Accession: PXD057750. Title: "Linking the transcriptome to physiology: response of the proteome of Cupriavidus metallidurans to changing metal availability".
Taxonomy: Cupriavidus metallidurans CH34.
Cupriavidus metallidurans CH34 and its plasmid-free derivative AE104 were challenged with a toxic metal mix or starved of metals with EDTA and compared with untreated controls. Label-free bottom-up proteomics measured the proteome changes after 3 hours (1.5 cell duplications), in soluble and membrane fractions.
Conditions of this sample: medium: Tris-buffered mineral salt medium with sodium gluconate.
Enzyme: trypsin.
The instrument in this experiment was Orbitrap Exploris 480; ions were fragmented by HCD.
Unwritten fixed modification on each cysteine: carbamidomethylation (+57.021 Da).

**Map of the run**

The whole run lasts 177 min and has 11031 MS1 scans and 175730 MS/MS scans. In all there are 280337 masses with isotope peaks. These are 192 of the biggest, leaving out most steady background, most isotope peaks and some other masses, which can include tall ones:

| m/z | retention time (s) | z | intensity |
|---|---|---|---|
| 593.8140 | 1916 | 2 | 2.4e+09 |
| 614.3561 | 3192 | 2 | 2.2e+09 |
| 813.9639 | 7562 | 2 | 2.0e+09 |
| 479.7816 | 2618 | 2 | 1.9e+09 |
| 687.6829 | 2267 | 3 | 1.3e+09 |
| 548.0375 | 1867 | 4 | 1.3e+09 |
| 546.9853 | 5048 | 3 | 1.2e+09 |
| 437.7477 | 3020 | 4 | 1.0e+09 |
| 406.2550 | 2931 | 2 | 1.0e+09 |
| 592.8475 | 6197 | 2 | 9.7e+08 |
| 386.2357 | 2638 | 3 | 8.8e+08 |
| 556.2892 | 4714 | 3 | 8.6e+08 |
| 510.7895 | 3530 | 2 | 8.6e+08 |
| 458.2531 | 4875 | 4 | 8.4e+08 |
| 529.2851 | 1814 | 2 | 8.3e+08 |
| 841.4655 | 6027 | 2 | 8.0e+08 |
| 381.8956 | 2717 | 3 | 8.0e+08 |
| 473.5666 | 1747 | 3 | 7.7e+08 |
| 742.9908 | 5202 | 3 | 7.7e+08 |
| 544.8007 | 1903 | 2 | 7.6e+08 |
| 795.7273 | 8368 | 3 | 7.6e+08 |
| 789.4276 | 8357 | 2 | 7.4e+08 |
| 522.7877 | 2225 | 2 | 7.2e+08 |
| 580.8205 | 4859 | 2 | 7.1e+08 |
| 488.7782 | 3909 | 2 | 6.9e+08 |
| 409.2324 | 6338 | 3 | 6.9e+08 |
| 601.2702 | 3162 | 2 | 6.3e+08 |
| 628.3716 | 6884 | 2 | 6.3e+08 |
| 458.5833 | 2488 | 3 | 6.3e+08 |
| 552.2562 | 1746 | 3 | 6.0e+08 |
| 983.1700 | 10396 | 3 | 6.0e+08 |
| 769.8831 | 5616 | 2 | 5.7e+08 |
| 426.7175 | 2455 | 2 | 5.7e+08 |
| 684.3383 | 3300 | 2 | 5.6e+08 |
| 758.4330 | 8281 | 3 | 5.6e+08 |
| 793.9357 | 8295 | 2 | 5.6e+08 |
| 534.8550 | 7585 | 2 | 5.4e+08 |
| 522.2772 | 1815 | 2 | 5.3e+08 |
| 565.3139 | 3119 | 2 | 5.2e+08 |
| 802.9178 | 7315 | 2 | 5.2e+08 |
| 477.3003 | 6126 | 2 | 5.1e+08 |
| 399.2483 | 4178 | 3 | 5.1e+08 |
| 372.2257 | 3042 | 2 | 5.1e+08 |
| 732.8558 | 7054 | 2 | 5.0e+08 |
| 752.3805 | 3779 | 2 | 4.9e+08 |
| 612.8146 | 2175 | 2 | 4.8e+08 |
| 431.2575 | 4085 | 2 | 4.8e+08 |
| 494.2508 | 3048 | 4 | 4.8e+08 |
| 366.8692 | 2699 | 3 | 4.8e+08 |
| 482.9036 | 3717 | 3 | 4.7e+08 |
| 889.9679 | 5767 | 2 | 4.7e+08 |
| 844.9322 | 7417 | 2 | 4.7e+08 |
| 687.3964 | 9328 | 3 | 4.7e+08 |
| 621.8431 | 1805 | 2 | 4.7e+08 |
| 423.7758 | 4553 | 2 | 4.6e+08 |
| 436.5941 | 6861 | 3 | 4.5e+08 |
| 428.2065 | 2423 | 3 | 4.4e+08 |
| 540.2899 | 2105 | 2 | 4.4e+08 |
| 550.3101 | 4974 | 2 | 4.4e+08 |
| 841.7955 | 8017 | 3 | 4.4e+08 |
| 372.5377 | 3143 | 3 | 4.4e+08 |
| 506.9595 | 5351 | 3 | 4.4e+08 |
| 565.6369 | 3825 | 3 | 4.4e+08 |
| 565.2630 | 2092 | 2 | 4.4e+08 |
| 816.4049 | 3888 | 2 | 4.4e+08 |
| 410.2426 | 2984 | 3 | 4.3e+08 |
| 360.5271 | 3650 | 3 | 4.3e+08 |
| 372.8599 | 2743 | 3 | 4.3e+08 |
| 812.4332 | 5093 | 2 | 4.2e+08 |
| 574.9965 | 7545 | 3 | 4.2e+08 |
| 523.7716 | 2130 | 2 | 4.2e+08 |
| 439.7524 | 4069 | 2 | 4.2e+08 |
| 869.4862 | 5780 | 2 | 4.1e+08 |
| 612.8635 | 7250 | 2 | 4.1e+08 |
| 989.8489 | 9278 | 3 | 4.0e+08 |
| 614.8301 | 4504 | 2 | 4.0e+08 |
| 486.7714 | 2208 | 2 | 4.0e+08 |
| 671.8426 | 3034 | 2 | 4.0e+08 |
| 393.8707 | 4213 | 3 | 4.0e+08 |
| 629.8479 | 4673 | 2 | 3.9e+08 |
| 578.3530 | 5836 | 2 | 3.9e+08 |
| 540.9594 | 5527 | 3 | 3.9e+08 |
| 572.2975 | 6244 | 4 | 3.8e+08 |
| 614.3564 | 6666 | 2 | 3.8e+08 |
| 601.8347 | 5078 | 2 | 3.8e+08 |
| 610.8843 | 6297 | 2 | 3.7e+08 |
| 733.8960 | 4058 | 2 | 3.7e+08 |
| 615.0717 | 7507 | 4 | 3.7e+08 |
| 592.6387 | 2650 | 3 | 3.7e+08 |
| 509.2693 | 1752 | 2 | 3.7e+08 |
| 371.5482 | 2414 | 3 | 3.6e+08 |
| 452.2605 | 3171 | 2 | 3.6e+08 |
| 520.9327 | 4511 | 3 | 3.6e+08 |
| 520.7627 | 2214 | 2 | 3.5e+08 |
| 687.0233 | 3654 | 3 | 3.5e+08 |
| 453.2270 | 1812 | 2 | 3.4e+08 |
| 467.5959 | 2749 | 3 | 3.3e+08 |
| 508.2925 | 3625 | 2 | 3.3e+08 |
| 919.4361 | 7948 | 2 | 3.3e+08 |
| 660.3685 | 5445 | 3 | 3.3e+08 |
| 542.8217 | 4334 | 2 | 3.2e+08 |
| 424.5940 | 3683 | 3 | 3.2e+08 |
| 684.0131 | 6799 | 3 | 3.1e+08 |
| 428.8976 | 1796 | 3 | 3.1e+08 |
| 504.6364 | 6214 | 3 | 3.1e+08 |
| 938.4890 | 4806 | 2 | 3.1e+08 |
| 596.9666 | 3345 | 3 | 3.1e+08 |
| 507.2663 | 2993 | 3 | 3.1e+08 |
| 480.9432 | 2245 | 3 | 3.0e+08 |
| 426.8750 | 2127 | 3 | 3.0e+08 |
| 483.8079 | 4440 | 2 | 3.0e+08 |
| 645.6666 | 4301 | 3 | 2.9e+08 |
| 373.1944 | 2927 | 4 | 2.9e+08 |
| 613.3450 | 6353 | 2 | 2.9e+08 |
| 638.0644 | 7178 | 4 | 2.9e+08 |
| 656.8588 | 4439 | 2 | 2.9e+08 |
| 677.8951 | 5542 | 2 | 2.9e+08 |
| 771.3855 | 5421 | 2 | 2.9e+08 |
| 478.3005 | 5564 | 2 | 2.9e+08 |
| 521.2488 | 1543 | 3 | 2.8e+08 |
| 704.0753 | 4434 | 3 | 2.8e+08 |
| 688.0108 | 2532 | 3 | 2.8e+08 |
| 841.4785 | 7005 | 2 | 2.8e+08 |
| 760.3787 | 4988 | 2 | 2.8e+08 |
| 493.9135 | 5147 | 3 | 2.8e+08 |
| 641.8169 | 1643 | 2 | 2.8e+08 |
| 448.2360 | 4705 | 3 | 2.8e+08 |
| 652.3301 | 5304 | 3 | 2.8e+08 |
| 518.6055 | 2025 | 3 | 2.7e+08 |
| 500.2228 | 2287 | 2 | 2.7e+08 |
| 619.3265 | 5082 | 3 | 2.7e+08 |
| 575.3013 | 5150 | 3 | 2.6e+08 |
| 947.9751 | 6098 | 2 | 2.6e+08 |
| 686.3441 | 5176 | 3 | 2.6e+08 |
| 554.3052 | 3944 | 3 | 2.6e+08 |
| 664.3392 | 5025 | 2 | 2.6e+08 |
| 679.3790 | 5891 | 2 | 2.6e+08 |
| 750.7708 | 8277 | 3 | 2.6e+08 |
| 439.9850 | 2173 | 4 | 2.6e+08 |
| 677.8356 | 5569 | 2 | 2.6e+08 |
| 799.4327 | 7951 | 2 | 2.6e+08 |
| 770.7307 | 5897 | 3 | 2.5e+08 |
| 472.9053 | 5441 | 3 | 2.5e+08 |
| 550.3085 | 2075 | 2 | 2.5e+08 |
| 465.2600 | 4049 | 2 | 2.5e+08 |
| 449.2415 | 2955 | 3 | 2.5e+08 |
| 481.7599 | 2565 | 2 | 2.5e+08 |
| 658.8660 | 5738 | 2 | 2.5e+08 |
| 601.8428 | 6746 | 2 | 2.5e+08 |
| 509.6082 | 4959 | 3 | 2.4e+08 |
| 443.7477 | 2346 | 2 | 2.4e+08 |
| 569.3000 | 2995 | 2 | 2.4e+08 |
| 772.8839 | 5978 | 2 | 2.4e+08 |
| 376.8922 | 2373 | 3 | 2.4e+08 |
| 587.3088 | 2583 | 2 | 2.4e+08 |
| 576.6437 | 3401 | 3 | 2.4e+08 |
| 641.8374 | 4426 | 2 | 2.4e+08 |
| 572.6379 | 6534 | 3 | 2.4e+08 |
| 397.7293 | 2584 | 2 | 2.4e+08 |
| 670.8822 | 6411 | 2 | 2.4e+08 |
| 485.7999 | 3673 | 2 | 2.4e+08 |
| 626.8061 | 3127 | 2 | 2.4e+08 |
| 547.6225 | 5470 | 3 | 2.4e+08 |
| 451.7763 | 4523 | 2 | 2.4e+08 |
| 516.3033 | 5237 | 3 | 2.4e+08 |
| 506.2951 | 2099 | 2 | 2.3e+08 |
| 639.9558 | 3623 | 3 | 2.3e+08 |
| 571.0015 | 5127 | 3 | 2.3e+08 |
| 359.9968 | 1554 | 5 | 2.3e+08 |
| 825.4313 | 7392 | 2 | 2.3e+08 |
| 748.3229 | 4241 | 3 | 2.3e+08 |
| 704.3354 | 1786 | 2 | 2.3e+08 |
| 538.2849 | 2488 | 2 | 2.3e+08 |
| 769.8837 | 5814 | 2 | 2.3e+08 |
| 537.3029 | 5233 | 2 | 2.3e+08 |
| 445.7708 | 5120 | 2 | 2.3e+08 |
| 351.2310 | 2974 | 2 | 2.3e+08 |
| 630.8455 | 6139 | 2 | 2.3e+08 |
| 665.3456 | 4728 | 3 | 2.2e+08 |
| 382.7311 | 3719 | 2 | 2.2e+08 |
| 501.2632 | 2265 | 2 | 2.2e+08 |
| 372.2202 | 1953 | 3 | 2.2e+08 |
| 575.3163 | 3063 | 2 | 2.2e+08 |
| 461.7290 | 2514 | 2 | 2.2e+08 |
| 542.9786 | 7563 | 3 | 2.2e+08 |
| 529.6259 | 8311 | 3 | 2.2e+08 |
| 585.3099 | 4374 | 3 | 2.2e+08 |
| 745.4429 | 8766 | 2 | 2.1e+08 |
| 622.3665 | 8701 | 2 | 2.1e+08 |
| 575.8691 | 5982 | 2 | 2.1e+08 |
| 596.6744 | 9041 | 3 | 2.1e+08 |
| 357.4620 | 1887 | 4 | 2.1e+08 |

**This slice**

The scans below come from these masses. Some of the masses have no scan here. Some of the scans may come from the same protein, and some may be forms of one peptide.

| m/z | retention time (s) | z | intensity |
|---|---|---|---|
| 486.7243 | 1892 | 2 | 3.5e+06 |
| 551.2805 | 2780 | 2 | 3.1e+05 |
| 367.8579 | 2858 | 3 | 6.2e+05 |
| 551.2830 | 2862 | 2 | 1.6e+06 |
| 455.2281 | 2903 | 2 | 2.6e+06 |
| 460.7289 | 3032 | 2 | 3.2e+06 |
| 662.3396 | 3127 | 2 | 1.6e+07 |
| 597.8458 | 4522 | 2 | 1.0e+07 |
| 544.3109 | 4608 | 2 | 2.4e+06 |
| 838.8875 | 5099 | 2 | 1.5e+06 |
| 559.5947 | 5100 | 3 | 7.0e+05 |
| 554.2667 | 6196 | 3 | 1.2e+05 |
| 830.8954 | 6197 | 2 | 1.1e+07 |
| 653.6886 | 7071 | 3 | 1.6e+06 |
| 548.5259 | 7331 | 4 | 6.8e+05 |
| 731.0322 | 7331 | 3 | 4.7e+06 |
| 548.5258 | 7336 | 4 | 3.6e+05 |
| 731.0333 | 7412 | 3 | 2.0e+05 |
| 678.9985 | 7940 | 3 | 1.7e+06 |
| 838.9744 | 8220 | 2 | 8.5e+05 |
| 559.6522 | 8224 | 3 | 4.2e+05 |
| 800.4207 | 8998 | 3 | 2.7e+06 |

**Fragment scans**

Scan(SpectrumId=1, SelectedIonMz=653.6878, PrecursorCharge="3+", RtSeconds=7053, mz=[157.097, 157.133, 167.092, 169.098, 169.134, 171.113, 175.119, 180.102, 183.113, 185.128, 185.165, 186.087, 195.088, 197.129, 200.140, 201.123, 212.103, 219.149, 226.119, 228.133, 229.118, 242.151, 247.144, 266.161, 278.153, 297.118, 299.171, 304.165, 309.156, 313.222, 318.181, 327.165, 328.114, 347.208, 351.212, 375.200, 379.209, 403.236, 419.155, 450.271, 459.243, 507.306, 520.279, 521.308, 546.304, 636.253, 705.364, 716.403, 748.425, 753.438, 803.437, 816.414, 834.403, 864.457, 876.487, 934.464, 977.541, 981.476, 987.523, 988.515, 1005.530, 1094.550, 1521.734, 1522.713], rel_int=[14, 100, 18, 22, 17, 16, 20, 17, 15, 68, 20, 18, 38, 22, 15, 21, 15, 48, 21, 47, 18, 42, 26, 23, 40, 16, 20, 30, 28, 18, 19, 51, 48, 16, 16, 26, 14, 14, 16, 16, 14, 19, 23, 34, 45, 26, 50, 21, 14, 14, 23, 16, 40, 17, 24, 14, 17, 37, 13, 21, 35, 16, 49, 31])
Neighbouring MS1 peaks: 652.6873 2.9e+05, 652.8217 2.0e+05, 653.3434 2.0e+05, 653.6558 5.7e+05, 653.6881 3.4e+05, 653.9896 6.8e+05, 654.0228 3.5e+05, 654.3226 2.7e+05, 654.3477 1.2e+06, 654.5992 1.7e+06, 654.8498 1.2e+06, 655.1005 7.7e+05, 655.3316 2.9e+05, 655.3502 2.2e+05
Putative peptide: LDSSIAAVITGGASGLGAATAR [strong]
Ions assigned: 546.304 y6; 803.437 y9; 988.515 y12; 201.123 a2; 716.403 y8; 175.119 y1; 229.118 b2; 347.208 y3
Another precursor seems to contribute: LAGVFVAIGHKPNTDLFEGQLEMK (4+), giving 185.128 b2; 242.151 b3; 278.153 y2; 520.279 y4; 705.364 y6; 834.403 y7; 981.476 y8; 1094.550 y9; 1521.734 y13

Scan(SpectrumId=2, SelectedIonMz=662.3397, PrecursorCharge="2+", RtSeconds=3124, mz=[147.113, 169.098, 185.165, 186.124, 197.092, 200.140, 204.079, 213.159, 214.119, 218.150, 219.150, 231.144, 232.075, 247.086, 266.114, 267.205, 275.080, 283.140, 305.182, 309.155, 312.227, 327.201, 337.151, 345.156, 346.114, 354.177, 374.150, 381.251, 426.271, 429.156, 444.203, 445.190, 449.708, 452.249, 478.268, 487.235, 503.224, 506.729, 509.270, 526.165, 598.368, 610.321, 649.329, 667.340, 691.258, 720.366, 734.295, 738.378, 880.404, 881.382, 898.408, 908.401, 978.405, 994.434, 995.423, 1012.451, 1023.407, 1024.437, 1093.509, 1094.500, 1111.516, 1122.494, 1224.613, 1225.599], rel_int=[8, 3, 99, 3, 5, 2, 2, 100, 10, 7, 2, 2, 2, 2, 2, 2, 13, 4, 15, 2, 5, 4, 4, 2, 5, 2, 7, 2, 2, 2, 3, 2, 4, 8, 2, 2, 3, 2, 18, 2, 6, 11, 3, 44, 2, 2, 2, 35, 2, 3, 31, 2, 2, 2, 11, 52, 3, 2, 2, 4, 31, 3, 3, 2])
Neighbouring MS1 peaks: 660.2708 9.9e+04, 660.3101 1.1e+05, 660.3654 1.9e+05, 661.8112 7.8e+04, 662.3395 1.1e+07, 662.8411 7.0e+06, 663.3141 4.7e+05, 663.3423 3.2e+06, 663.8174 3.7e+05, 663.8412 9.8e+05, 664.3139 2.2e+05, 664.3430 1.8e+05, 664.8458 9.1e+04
Putative peptide: VLVNCAGTGFSAK [very strong]
Ions assigned: 213.159 b2; 185.165 a2; 1012.451 y10; 667.340 y7; 738.378 y8; 1111.516 y11; 898.408 y9; 509.270 y5; 305.182 y3; 275.080 int(NC); 610.321 y6; 995.423 y10-NH3; 214.119 int(VN); 147.113 y1; 452.249 y4; 374.150 int(VNC); 218.150 y2; 312.227 b3; 1094.500 y11-NH3; 449.708 y9(2+); 327.201 int(LVN); 649.329 y7-H2O; 1224.613 y12; 881.382 y9-NH3; 186.124 int(VN-CO); 1093.509 y11-H2O; 232.075 int(CA); 720.366 y8-H2O; 426.271 b4; 880.404 y9-H2O; 994.434 y10-H2O; 247.086 int(NC-CO); 200.140 y2-H2O; 487.235 int(LVNC); 506.729 y10(2+); 204.079 int(CA-CO)

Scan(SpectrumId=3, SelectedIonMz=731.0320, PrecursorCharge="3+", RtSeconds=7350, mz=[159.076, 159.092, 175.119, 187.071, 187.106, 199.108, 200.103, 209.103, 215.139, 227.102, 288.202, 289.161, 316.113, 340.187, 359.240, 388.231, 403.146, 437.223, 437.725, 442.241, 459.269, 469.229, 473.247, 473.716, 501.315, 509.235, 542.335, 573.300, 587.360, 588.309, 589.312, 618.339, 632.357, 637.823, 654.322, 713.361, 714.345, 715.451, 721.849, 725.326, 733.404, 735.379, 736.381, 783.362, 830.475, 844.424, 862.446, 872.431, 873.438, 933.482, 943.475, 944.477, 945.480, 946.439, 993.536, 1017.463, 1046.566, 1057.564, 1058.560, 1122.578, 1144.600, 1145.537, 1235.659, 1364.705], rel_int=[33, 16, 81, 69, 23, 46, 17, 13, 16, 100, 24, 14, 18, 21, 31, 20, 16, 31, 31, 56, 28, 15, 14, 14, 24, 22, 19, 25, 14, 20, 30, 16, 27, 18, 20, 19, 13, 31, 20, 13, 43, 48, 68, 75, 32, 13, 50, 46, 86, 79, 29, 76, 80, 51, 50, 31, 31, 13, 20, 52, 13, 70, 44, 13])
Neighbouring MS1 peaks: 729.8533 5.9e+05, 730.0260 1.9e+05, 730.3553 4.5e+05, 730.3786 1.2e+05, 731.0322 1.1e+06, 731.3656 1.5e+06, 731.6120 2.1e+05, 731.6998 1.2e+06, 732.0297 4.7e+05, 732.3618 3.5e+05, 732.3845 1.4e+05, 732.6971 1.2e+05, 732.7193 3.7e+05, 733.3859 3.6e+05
Putative peptide: RLGDPDEYAQLAETMIVNR [very strong]
Ions assigned: 175.119 y1; 933.482 y8; 783.362 b7; 442.241 b4; 862.446 y7; 733.404 y6; 1017.463 b9; 1046.566 y9; 632.357 y5; 501.315 y4; 509.235 b9(2+); 388.231 y3; 654.322 b6; 289.161 y2; 473.716 b8(2+)

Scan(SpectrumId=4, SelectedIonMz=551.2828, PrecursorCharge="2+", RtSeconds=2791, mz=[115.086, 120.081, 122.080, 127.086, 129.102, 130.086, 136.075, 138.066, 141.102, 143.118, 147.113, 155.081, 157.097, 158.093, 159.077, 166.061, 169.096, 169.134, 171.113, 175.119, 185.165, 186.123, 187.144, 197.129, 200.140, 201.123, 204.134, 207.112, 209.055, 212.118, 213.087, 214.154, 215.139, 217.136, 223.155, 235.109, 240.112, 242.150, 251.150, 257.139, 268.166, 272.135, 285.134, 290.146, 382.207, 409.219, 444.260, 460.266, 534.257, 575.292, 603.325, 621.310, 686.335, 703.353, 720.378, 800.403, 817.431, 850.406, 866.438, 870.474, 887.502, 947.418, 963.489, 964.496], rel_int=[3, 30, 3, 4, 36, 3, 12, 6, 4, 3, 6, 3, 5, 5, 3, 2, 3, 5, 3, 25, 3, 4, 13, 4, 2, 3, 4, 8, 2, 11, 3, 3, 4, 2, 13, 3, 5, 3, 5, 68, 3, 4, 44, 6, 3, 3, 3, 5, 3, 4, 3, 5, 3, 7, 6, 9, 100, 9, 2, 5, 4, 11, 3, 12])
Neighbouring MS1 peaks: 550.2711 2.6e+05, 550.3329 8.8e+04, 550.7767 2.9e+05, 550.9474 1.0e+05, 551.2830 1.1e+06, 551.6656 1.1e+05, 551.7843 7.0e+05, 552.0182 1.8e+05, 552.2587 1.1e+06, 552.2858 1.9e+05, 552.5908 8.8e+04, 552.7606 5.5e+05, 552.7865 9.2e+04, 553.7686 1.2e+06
Putative peptide: HFPVANFNR [very strong]
Ions assigned: 817.431 y7; 257.139 a2; 285.134 b2; 120.081 Imm-F; 175.119 y1; 964.496 y8; 800.403 y7-NH3; 703.353 y6-NH3; 720.378 y6; 169.134 int(PV-CO); 158.093 y1-NH3; 621.310 y5; 197.129 int(PV); 272.135 y2-NH3; 171.113 int(VA); 409.219 y7(2+); 382.207 int(PVAN); 143.118 int(VA-CO); 268.166 int(PVA)

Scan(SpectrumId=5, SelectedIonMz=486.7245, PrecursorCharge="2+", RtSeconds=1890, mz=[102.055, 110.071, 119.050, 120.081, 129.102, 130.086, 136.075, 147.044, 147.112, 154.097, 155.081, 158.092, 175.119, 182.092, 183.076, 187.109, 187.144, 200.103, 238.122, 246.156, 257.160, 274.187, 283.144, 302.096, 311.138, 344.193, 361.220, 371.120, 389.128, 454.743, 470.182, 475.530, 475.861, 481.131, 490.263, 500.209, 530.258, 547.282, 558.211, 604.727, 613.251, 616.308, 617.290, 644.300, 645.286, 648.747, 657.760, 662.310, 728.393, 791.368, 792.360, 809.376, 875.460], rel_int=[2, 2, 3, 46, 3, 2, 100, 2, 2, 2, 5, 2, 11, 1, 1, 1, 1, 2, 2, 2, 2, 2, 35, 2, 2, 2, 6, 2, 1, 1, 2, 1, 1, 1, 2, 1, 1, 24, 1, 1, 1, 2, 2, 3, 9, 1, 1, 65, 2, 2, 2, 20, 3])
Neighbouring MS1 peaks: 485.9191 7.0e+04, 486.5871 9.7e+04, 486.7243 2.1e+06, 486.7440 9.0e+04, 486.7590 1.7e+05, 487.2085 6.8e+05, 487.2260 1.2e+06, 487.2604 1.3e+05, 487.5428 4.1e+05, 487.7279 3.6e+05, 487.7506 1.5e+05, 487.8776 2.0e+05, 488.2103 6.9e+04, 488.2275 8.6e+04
Putative peptide: YFN[+0.9840]GESVR [very strong]
Ions assigned: 136.075 Imm-Y; 662.310 y6; 120.081 Imm-F; 283.144 a2; 547.282 y5; 809.376 y7; 175.119 y1; 645.286 y6-NH3; 361.220 y3; 644.300 y6-H2O; 344.193 y3-NH3; 311.138 b2; 158.092 y1-NH3; 257.160 y2-NH3; 791.368 y7-H2O; 274.187 y2; 102.055 Imm-E; 490.263 y4; 302.096 int(N[+0.9840]GE); 187.109 int(SV); 389.128 int(N[+0.9840]GES); 530.258 y5-NH3

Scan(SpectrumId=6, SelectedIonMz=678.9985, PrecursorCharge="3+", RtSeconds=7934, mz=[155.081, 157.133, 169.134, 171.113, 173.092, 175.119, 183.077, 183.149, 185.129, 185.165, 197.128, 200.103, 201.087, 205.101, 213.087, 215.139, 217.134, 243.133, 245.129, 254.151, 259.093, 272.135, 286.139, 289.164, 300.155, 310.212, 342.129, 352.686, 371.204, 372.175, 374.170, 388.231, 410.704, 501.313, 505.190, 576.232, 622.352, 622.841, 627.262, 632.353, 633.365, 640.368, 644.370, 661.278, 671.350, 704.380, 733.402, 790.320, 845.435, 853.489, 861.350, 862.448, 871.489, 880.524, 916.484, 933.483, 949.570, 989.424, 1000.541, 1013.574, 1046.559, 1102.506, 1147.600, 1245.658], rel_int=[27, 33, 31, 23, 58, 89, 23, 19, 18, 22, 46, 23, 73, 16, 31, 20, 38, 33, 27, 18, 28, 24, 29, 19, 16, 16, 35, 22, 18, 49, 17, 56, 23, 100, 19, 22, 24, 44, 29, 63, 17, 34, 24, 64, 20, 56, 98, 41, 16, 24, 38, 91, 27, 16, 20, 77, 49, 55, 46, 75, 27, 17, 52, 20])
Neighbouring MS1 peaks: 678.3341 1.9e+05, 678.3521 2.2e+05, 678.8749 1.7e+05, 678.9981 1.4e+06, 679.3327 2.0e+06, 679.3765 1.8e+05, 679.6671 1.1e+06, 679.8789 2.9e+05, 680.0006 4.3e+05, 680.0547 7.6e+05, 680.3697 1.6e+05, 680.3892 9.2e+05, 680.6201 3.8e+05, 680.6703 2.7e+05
Relative to scan 3, the neutral mass is about 156.10 Da lighter. Shared peaks include that scan's y2, y3, y4, y5, y6, y7, y8 and y9. Shifted by that mass: that scan's b4 to 286.139 (b3 here), b7 to 627.262 (b6 here), b9 to 861.350 (b8 here).
Putative peptide: LGDPDEYAQLAETMIVNR [very strong]
Ions assigned: 501.313 y4; 733.402 y6; 862.448 y7; 175.119 y1; 933.483 y8; 632.353 y5; 388.231 y3; 989.424 b9; 790.320 b7; 861.350 b8; 342.129 int(PDE); 627.262 b6; 286.139 b3; 1046.559 y9; 272.135 y2-NH3; 171.113 b2; 576.232 int(PDEYA); 1245.658 y11; 289.164 y2; 505.190 int(PDEY); 371.204 y3-NH3; 1102.506 b10

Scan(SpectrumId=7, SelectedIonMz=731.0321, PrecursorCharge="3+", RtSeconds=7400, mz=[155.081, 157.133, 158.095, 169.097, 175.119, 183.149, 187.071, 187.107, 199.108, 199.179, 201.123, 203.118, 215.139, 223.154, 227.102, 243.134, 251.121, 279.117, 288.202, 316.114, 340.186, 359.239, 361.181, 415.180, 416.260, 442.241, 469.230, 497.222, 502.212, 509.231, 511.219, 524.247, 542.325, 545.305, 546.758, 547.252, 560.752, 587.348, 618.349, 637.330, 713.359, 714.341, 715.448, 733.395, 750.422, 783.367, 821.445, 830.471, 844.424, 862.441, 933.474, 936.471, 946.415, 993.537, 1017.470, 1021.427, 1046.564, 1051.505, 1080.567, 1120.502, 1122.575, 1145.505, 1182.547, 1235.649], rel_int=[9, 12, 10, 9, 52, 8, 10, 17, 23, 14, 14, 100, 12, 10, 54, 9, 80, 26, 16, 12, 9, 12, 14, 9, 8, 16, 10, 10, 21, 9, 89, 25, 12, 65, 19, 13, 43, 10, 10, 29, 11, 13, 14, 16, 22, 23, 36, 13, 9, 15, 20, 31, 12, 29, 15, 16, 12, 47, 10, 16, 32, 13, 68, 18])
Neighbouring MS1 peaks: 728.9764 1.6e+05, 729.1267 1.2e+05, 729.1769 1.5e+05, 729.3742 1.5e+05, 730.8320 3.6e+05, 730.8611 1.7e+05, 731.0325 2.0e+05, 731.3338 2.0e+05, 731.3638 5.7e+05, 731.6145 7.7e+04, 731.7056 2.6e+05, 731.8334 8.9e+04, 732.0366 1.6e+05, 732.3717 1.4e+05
Same precursor as scan 3. Recurring here: scan 3's b7, b9, b9(2+), y1, y6, y7, y8 and y9.
Putative peptide: RLGDPDEYAQLAETMIVNR [very strong]
Ions assigned: 175.119 y1; 783.367 b7; 933.474 y8; 442.241 b4; 733.395 y6; 862.441 y7; 1017.470 b9; 1145.505 b10; 946.415 b8; 1046.564 y9; 158.095 y1-NH3; 844.424 y7-H2O; 509.231 b9(2+)

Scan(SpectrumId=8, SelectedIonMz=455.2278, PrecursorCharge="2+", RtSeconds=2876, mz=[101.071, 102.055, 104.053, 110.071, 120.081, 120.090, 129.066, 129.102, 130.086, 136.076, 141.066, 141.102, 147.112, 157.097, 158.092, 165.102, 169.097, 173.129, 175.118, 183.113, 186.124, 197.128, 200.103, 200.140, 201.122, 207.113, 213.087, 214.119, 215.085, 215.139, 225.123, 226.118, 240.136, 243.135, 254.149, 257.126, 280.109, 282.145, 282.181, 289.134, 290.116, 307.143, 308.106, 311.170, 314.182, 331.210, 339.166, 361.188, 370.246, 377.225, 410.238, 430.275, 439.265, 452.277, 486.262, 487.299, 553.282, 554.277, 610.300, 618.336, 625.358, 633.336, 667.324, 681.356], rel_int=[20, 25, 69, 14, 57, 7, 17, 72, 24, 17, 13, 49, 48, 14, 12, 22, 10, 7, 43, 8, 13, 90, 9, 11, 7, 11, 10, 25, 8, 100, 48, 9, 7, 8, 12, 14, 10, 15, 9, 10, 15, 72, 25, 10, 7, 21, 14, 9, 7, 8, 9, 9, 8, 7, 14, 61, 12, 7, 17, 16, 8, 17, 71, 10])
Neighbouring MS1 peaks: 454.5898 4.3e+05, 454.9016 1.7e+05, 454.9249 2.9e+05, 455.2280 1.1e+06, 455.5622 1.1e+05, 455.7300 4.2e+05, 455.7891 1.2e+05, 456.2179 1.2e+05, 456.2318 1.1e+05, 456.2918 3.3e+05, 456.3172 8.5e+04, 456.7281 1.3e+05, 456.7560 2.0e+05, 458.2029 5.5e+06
Putative peptide: ELGGVFCK [strong]
Ions assigned: 215.139 a2; 307.143 y2; 129.102 y1-H2O; 667.324 y6; 120.081 Imm-F; 225.123 b2-H2O; 147.112 y1; 102.055 a1; 214.119 int(GGV); 130.086 y1-NH3; 610.300 y5; 290.116 y2-NH3; 282.145 b3-H2O; 339.166 b4-H2O; 553.282 y4; 289.134 y2-H2O; 361.188 int(GGVF); 243.135 b2

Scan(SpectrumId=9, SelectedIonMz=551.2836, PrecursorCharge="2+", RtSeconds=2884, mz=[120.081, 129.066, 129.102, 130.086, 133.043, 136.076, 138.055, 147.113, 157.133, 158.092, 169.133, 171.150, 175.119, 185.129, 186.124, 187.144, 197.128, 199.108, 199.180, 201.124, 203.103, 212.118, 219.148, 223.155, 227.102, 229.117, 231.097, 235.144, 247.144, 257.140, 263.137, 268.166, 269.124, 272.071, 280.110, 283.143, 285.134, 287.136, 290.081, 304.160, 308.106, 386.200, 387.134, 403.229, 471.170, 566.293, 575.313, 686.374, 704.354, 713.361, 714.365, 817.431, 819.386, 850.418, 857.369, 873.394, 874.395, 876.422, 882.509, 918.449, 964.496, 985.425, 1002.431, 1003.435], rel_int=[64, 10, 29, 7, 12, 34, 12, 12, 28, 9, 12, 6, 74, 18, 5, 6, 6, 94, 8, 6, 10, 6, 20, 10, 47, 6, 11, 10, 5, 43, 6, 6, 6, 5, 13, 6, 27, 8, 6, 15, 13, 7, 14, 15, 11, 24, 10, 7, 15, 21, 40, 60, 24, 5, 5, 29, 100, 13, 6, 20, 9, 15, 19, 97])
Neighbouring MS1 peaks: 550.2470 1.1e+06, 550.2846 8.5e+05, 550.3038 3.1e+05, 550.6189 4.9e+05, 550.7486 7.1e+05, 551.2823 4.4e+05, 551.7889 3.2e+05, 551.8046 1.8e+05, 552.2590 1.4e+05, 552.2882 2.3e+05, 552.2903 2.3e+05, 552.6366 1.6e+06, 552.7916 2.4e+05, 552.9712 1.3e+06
Same precursor as scan 4, but 2 min later. Shared peaks include that scan's b2, y1, y7 and y8.
Putative peptide: HFPVANFNR [strong]
Ions assigned: 175.119 y1; 120.081 Imm-F; 817.431 y7; 257.140 a2; 285.134 b2; 964.496 y8; 158.092 y1-NH3; 268.166 int(PVA)

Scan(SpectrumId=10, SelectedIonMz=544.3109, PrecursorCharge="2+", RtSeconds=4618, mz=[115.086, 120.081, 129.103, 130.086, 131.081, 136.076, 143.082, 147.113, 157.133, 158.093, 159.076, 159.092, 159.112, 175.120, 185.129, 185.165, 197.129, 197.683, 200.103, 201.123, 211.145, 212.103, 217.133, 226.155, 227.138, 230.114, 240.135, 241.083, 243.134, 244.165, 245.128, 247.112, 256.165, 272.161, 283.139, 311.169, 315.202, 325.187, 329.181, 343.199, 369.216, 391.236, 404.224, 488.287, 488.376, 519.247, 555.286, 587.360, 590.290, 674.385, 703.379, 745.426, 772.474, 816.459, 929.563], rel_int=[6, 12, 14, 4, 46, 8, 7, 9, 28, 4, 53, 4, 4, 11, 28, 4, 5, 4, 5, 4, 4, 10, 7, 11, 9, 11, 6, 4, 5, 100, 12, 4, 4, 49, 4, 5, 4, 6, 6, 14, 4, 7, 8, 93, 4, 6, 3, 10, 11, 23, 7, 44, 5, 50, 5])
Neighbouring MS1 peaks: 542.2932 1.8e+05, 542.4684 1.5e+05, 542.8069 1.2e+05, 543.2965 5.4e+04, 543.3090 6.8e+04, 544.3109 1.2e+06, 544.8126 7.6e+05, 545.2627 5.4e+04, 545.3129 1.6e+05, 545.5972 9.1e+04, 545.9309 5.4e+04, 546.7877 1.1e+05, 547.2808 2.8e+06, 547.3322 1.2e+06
Putative peptide: SALAASVPFPK [very strong]
Ions assigned: 244.165 y2; 488.287 y4; 159.076 b2; 816.459 y8; 272.161 b3; 131.081 a2; 745.426 y7; 185.129 int(AL); 157.133 int(AL-CO); 674.385 y6; 343.199 b4; 129.103 y1-H2O; 120.081 Imm-F; 245.128 int(PF); 226.155 y2-H2O; 230.114 int(AAS); 212.103 int(AAS-H2O); 587.360 y5; 147.113 y1; 227.138 y2-NH3; 391.236 y3; 143.082 int(AA); 217.133 int(PF-CO); 115.086 int(AA-CO); 325.187 b4-H2O; 329.181 y6-NH3(2+); 929.563 y9; 197.129 int(VP); 315.202 a4; 130.086 y1-NH3; 256.165 int(ALA)

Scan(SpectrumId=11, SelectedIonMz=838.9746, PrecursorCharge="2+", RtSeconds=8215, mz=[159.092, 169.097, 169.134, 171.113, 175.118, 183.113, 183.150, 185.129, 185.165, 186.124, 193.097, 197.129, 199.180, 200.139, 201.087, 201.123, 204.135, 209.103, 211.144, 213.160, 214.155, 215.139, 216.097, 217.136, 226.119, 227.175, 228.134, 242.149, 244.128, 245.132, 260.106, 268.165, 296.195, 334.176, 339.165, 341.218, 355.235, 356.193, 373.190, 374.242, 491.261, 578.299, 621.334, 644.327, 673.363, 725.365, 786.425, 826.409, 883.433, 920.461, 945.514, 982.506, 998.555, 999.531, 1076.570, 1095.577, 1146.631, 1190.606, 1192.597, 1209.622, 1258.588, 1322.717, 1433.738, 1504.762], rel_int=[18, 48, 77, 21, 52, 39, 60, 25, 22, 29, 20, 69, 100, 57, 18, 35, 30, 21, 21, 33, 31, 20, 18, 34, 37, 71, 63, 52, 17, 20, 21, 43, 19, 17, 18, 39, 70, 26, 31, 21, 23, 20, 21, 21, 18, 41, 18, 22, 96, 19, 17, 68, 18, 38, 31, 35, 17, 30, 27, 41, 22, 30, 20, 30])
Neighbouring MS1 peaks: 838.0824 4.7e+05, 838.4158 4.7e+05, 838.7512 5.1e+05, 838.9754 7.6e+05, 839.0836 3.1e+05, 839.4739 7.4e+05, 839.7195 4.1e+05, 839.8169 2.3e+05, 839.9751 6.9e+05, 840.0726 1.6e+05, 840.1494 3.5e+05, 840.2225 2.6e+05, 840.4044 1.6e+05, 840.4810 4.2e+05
Putative peptide: IIQINLVGTFSCIAK [very strong]
Ions assigned: 199.180 a2; 883.433 y8; 227.175 b2; 355.235 b3; 982.506 y9; 200.139 y2-H2O; 725.365 y6; 1209.622 y11; 341.218 int(INL); 201.123 y2-NH3; 1095.577 y10; 1322.717 y12; 1192.597 y11-NH3; 356.193 int(QIN); 491.261 y4; 826.409 y7; 1433.738 y13-NH3; 578.299 y5

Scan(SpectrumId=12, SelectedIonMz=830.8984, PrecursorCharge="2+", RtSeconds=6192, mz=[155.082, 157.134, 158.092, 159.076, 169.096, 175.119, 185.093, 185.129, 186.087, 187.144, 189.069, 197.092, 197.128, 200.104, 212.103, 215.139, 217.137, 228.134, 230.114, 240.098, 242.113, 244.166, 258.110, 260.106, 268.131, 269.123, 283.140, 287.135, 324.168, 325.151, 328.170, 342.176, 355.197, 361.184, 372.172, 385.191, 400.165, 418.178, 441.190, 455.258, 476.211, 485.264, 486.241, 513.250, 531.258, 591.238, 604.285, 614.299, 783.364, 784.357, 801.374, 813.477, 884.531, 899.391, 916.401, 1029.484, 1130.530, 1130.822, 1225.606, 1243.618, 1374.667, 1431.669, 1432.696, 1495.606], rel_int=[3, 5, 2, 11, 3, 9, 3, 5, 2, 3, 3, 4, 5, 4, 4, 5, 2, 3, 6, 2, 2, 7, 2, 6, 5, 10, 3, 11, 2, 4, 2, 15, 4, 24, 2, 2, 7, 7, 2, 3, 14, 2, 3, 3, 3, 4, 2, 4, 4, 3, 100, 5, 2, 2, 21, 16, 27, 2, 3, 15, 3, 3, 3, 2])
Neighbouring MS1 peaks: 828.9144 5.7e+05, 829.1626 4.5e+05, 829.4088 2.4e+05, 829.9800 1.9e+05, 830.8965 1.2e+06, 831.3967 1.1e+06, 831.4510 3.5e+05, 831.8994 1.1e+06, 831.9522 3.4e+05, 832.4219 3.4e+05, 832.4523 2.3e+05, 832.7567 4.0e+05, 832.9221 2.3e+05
Putative peptide: SAAGMLTLDPLDDGER [very strong]
Ions assigned: 801.374 y7; 1130.530 y10; 361.184 y3; 916.401 y8; 1029.484 y9; 1243.618 y11; 476.211 y4; 159.076 b2; 287.135 b4; 269.123 b4-H2O; 175.119 y1; 418.178 b5; 400.165 b5-H2O; 260.106 int(AGM); 230.114 b3; 197.128 int(LT-H2O); 215.139 int(LT); 200.104 int(AAG); 614.299 b7-H2O; 212.103 b3-H2O; 591.238 y5; 783.364 y7-H2O; 531.258 b6; 1431.669 y13; 187.144 int(LT-CO); 513.250 b6-H2O; 1374.667 y12; 1225.606 y11-H2O; 189.069 int(GM); 158.092 y1-NH3

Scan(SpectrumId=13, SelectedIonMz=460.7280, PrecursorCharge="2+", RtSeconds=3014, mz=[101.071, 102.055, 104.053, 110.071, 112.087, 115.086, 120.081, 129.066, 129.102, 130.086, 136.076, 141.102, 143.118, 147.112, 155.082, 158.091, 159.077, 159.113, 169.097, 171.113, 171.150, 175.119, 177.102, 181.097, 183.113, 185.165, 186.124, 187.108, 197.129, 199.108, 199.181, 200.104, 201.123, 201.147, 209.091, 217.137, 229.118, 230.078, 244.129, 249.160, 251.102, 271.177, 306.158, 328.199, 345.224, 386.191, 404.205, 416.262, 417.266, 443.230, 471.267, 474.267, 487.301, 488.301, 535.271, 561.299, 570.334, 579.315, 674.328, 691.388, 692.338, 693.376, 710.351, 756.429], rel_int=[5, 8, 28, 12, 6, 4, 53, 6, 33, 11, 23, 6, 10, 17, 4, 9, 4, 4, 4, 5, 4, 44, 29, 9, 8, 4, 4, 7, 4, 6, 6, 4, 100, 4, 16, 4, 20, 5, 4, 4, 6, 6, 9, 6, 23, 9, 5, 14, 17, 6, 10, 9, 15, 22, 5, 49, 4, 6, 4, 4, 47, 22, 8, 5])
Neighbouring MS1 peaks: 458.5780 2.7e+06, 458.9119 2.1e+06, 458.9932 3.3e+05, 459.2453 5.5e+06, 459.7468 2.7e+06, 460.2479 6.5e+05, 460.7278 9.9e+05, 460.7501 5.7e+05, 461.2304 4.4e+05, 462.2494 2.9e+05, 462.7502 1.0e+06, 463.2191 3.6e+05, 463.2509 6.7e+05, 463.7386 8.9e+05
Putative peptide: DLMSEGIR [strong]
Ions assigned: 201.123 a2; 561.299 y5; 692.338 y6; 175.119 y1; 104.053 Imm-M; 345.224 y3; 229.118 b2; 143.118 int(GI-CO); 158.091 y1-NH3; 474.267 y4; 102.055 Imm-E; 112.087 Imm-R-NH3; 328.199 y3-NH3; 271.177 y2-NH3; 171.113 int(GI); 674.328 y6-H2O

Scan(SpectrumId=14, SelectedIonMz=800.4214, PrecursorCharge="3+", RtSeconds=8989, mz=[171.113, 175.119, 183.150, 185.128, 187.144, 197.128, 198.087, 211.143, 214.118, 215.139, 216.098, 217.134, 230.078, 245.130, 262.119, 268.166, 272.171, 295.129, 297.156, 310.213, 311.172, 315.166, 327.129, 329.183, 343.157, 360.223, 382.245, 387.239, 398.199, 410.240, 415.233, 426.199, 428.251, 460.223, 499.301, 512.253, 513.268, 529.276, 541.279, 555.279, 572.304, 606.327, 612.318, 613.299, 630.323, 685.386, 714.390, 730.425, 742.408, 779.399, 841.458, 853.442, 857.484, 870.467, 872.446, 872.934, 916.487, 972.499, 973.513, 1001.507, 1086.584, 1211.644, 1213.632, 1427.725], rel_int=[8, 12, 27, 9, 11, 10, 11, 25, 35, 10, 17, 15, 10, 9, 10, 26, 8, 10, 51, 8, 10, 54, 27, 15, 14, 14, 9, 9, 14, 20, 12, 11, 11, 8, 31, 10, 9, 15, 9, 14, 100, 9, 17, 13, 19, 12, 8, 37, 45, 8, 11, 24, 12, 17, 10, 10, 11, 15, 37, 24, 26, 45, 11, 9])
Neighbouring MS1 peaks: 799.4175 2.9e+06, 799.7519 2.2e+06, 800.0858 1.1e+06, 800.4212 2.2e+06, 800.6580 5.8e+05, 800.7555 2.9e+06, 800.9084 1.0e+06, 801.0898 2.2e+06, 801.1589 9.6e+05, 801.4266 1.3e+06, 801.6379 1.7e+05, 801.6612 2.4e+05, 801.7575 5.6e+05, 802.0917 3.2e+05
Putative peptide: VNTIMPGLFNTPLMQGLPDNVK [very strong]
Ions assigned: 572.304 y5; 315.166 b3; 297.156 b3-H2O; 742.408 y7; 1211.644 y11; 973.513 b9; 214.118 b2; 183.150 int(PL-CO); 327.129 int(PDN); 268.166 int(PGL); 211.143 int(PL); 1001.507 y9; 853.442 y8-NH3; 410.240 b4-H2O; 630.323 int(PGLFNT); 216.098 int(NT); 870.467 y8; 529.276 int(PGLFN); 329.183 int(NTI); 360.223 y3; 555.279 y5-NH3; 415.233 int(PGLF); 685.386 y6; 187.144 int(TI-CO); 426.199 int(PDNV); 428.251 b4; 198.087 int(NT-H2O); 215.139 int(TI); 262.119 int(FN); 230.078 int(DN); 197.128 int(TI-H2O); 311.172 int(NTI-H2O); 245.130 int(IM); 541.279 b5-H2O; 606.327 y11(2+); 171.113 int(GL); 460.223 int(NTIM)

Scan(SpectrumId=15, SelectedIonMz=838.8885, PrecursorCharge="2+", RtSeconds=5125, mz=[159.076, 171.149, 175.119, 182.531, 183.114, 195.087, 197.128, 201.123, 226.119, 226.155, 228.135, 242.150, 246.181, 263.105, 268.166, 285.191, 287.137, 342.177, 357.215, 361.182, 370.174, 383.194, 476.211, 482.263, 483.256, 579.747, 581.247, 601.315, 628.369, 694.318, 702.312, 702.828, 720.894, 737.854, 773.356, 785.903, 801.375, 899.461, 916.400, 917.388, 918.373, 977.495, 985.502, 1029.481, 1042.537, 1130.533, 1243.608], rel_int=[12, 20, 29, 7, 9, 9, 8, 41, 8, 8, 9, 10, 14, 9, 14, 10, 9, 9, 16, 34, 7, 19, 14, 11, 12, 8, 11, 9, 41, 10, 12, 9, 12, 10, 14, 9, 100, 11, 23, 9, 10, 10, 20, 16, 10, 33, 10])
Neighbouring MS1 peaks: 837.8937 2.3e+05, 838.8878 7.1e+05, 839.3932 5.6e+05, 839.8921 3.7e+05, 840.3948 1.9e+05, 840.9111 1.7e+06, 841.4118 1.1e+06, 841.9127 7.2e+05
Compared with scan 12, the neutral mass is about 15.98 Da heavier. Shared peaks include that scan's y1, y3, y4, y7, y8, y9, y10 and y11.
Putative peptide: SAAGM[+15.9949]LTLDPLDDGER [strong]
Ions assigned: 801.375 y7; 361.182 y3; 1130.533 y10; 175.119 y1; 916.400 y8; 1029.481 y9; 476.211 y4; 159.076 b2; 483.256 b6-CH4SO; 1243.608 y11; 287.137 b4; 370.174 b5-CH4SO

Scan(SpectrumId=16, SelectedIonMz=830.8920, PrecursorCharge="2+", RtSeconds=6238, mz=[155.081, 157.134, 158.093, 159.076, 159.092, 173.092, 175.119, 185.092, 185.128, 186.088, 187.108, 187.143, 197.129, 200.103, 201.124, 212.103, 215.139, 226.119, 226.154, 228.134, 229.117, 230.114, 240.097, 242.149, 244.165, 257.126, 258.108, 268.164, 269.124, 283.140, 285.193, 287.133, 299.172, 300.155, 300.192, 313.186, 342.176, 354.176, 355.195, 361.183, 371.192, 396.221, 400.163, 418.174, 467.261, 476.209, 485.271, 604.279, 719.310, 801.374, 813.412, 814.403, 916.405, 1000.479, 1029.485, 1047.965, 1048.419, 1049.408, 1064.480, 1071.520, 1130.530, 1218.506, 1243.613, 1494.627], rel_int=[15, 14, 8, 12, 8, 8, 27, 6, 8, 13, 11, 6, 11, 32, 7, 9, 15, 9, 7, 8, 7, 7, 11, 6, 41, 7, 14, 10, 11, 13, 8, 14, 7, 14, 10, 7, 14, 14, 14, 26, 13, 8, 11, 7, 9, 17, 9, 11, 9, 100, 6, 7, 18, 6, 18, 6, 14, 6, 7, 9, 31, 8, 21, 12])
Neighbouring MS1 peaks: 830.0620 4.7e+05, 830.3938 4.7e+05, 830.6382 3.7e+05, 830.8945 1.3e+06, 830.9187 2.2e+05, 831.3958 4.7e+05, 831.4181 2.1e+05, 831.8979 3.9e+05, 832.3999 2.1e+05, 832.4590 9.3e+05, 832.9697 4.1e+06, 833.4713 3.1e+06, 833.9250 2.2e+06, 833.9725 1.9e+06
Same precursor as scan 12. Shared peaks include that scan's y1, y3, y4, y7, y8, y9, y10 and y11.
Putative peptide: SAAGMLTLDPLDDGER [very strong]
Ions assigned: 801.374 y7; 200.103 int(AAG); 1130.530 y10; 175.119 y1; 361.183 y3; 1243.613 y11; 1029.485 y9; 916.405 y8; 476.209 y4; 287.133 b4; 159.076 b2; 269.124 b4-H2O; 400.163 b5-H2O; 212.103 b3-H2O; 158.093 y1-NH3; 230.114 b3; 418.174 b5

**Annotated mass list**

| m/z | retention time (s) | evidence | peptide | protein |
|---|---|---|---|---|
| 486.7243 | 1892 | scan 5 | YFN[+0.9840]GESVR | Short-chain alcohol dehydrogenase/3-hydroxy-2-methylbutyryl-CoA dehydrogenase (Q1LC34) |
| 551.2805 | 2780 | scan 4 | HFPVANFNR | Short-chain alcohol dehydrogenase/3-hydroxy-2-methylbutyryl-CoA dehydrogenase (Q1LC34) |
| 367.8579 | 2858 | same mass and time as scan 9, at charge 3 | HFPVANFNR | Short-chain alcohol dehydrogenase/3-hydroxy-2-methylbutyryl-CoA dehydrogenase (Q1LC34) |
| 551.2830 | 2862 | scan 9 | HFPVANFNR | Short-chain alcohol dehydrogenase/3-hydroxy-2-methylbutyryl-CoA dehydrogenase (Q1LC34) |
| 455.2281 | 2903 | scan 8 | ELGGVFCK | Short-chain alcohol dehydrogenase/3-hydroxy-2-methylbutyryl-CoA dehydrogenase (Q1LC34) |
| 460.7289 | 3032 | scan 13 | DLMSEGIR | Short-chain alcohol dehydrogenase/3-hydroxy-2-methylbutyryl-CoA dehydrogenase (Q1LC34) |
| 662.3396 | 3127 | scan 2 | VLVNCAGTGFSAK | Short-chain alcohol dehydrogenase/3-hydroxy-2-methylbutyryl-CoA dehydrogenase (Q1LC34) |
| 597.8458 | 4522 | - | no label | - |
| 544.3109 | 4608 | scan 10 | SALAASVPFPK | Short-chain alcohol dehydrogenase/3-hydroxy-2-methylbutyryl-CoA dehydrogenase (Q1LC34) |
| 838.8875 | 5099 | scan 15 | SAAGM[+15.9949]LTLDPLDDGER | Short-chain alcohol dehydrogenase/3-hydroxy-2-methylbutyryl-CoA dehydrogenase (Q1LC34) |
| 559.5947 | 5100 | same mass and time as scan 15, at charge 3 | SAAGM[+15.9949]LTLDPLDDGER | Short-chain alcohol dehydrogenase/3-hydroxy-2-methylbutyryl-CoA dehydrogenase (Q1LC34) |
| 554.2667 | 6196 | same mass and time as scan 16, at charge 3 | SAAGMLTLDPLDDGER | Short-chain alcohol dehydrogenase/3-hydroxy-2-methylbutyryl-CoA dehydrogenase (Q1LC34) |
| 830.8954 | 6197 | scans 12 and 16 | SAAGMLTLDPLDDGER | Short-chain alcohol dehydrogenase/3-hydroxy-2-methylbutyryl-CoA dehydrogenase (Q1LC34) |
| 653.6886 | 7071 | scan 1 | LDSSIAAVITGGASGLGAATAR | Short-chain alcohol dehydrogenase/3-hydroxy-2-methylbutyryl-CoA dehydrogenase (Q1LC34) |
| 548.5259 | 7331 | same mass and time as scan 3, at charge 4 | RLGDPDEYAQLAETMIVNR | Short-chain alcohol dehydrogenase/3-hydroxy-2-methylbutyryl-CoA dehydrogenase (Q1LC34) |
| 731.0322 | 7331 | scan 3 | RLGDPDEYAQLAETMIVNR | Short-chain alcohol dehydrogenase/3-hydroxy-2-methylbutyryl-CoA dehydrogenase (Q1LC34) |
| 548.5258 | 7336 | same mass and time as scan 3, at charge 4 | RLGDPDEYAQLAETMIVNR | Short-chain alcohol dehydrogenase/3-hydroxy-2-methylbutyryl-CoA dehydrogenase (Q1LC34) |
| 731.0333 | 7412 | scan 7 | RLGDPDEYAQLAETMIVNR | Short-chain alcohol dehydrogenase/3-hydroxy-2-methylbutyryl-CoA dehydrogenase (Q1LC34) |
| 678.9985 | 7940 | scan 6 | LGDPDEYAQLAETMIVNR | Short-chain alcohol dehydrogenase/3-hydroxy-2-methylbutyryl-CoA dehydrogenase (Q1LC34) |
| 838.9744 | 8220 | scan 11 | IIQINLVGTFSCIAK | Short-chain alcohol dehydrogenase/3-hydroxy-2-methylbutyryl-CoA dehydrogenase (Q1LC34) |
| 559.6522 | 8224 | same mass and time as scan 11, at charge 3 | IIQINLVGTFSCIAK | Short-chain alcohol dehydrogenase/3-hydroxy-2-methylbutyryl-CoA dehydrogenase (Q1LC34) |
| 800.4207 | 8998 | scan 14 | VNTIMPGLFNTPLMQGLPDNVK | Short-chain alcohol dehydrogenase/3-hydroxy-2-methylbutyryl-CoA dehydrogenase (Q1LC34) |

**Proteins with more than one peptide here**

- Scans 1, 2, 3, 4, 5, 6, 7, 8, 9, 10, 11, 12, 13, 14, 15 and 16: 12 peptides of Short-chain alcohol dehydrogenase/3-hydroxy-2-methylbutyryl-CoA dehydrogenase (Rmet_5433, Q1LC34). These scans cover residues 3-24, 49-56, 81-93, 106-145 and 183-250 of its 260 residues.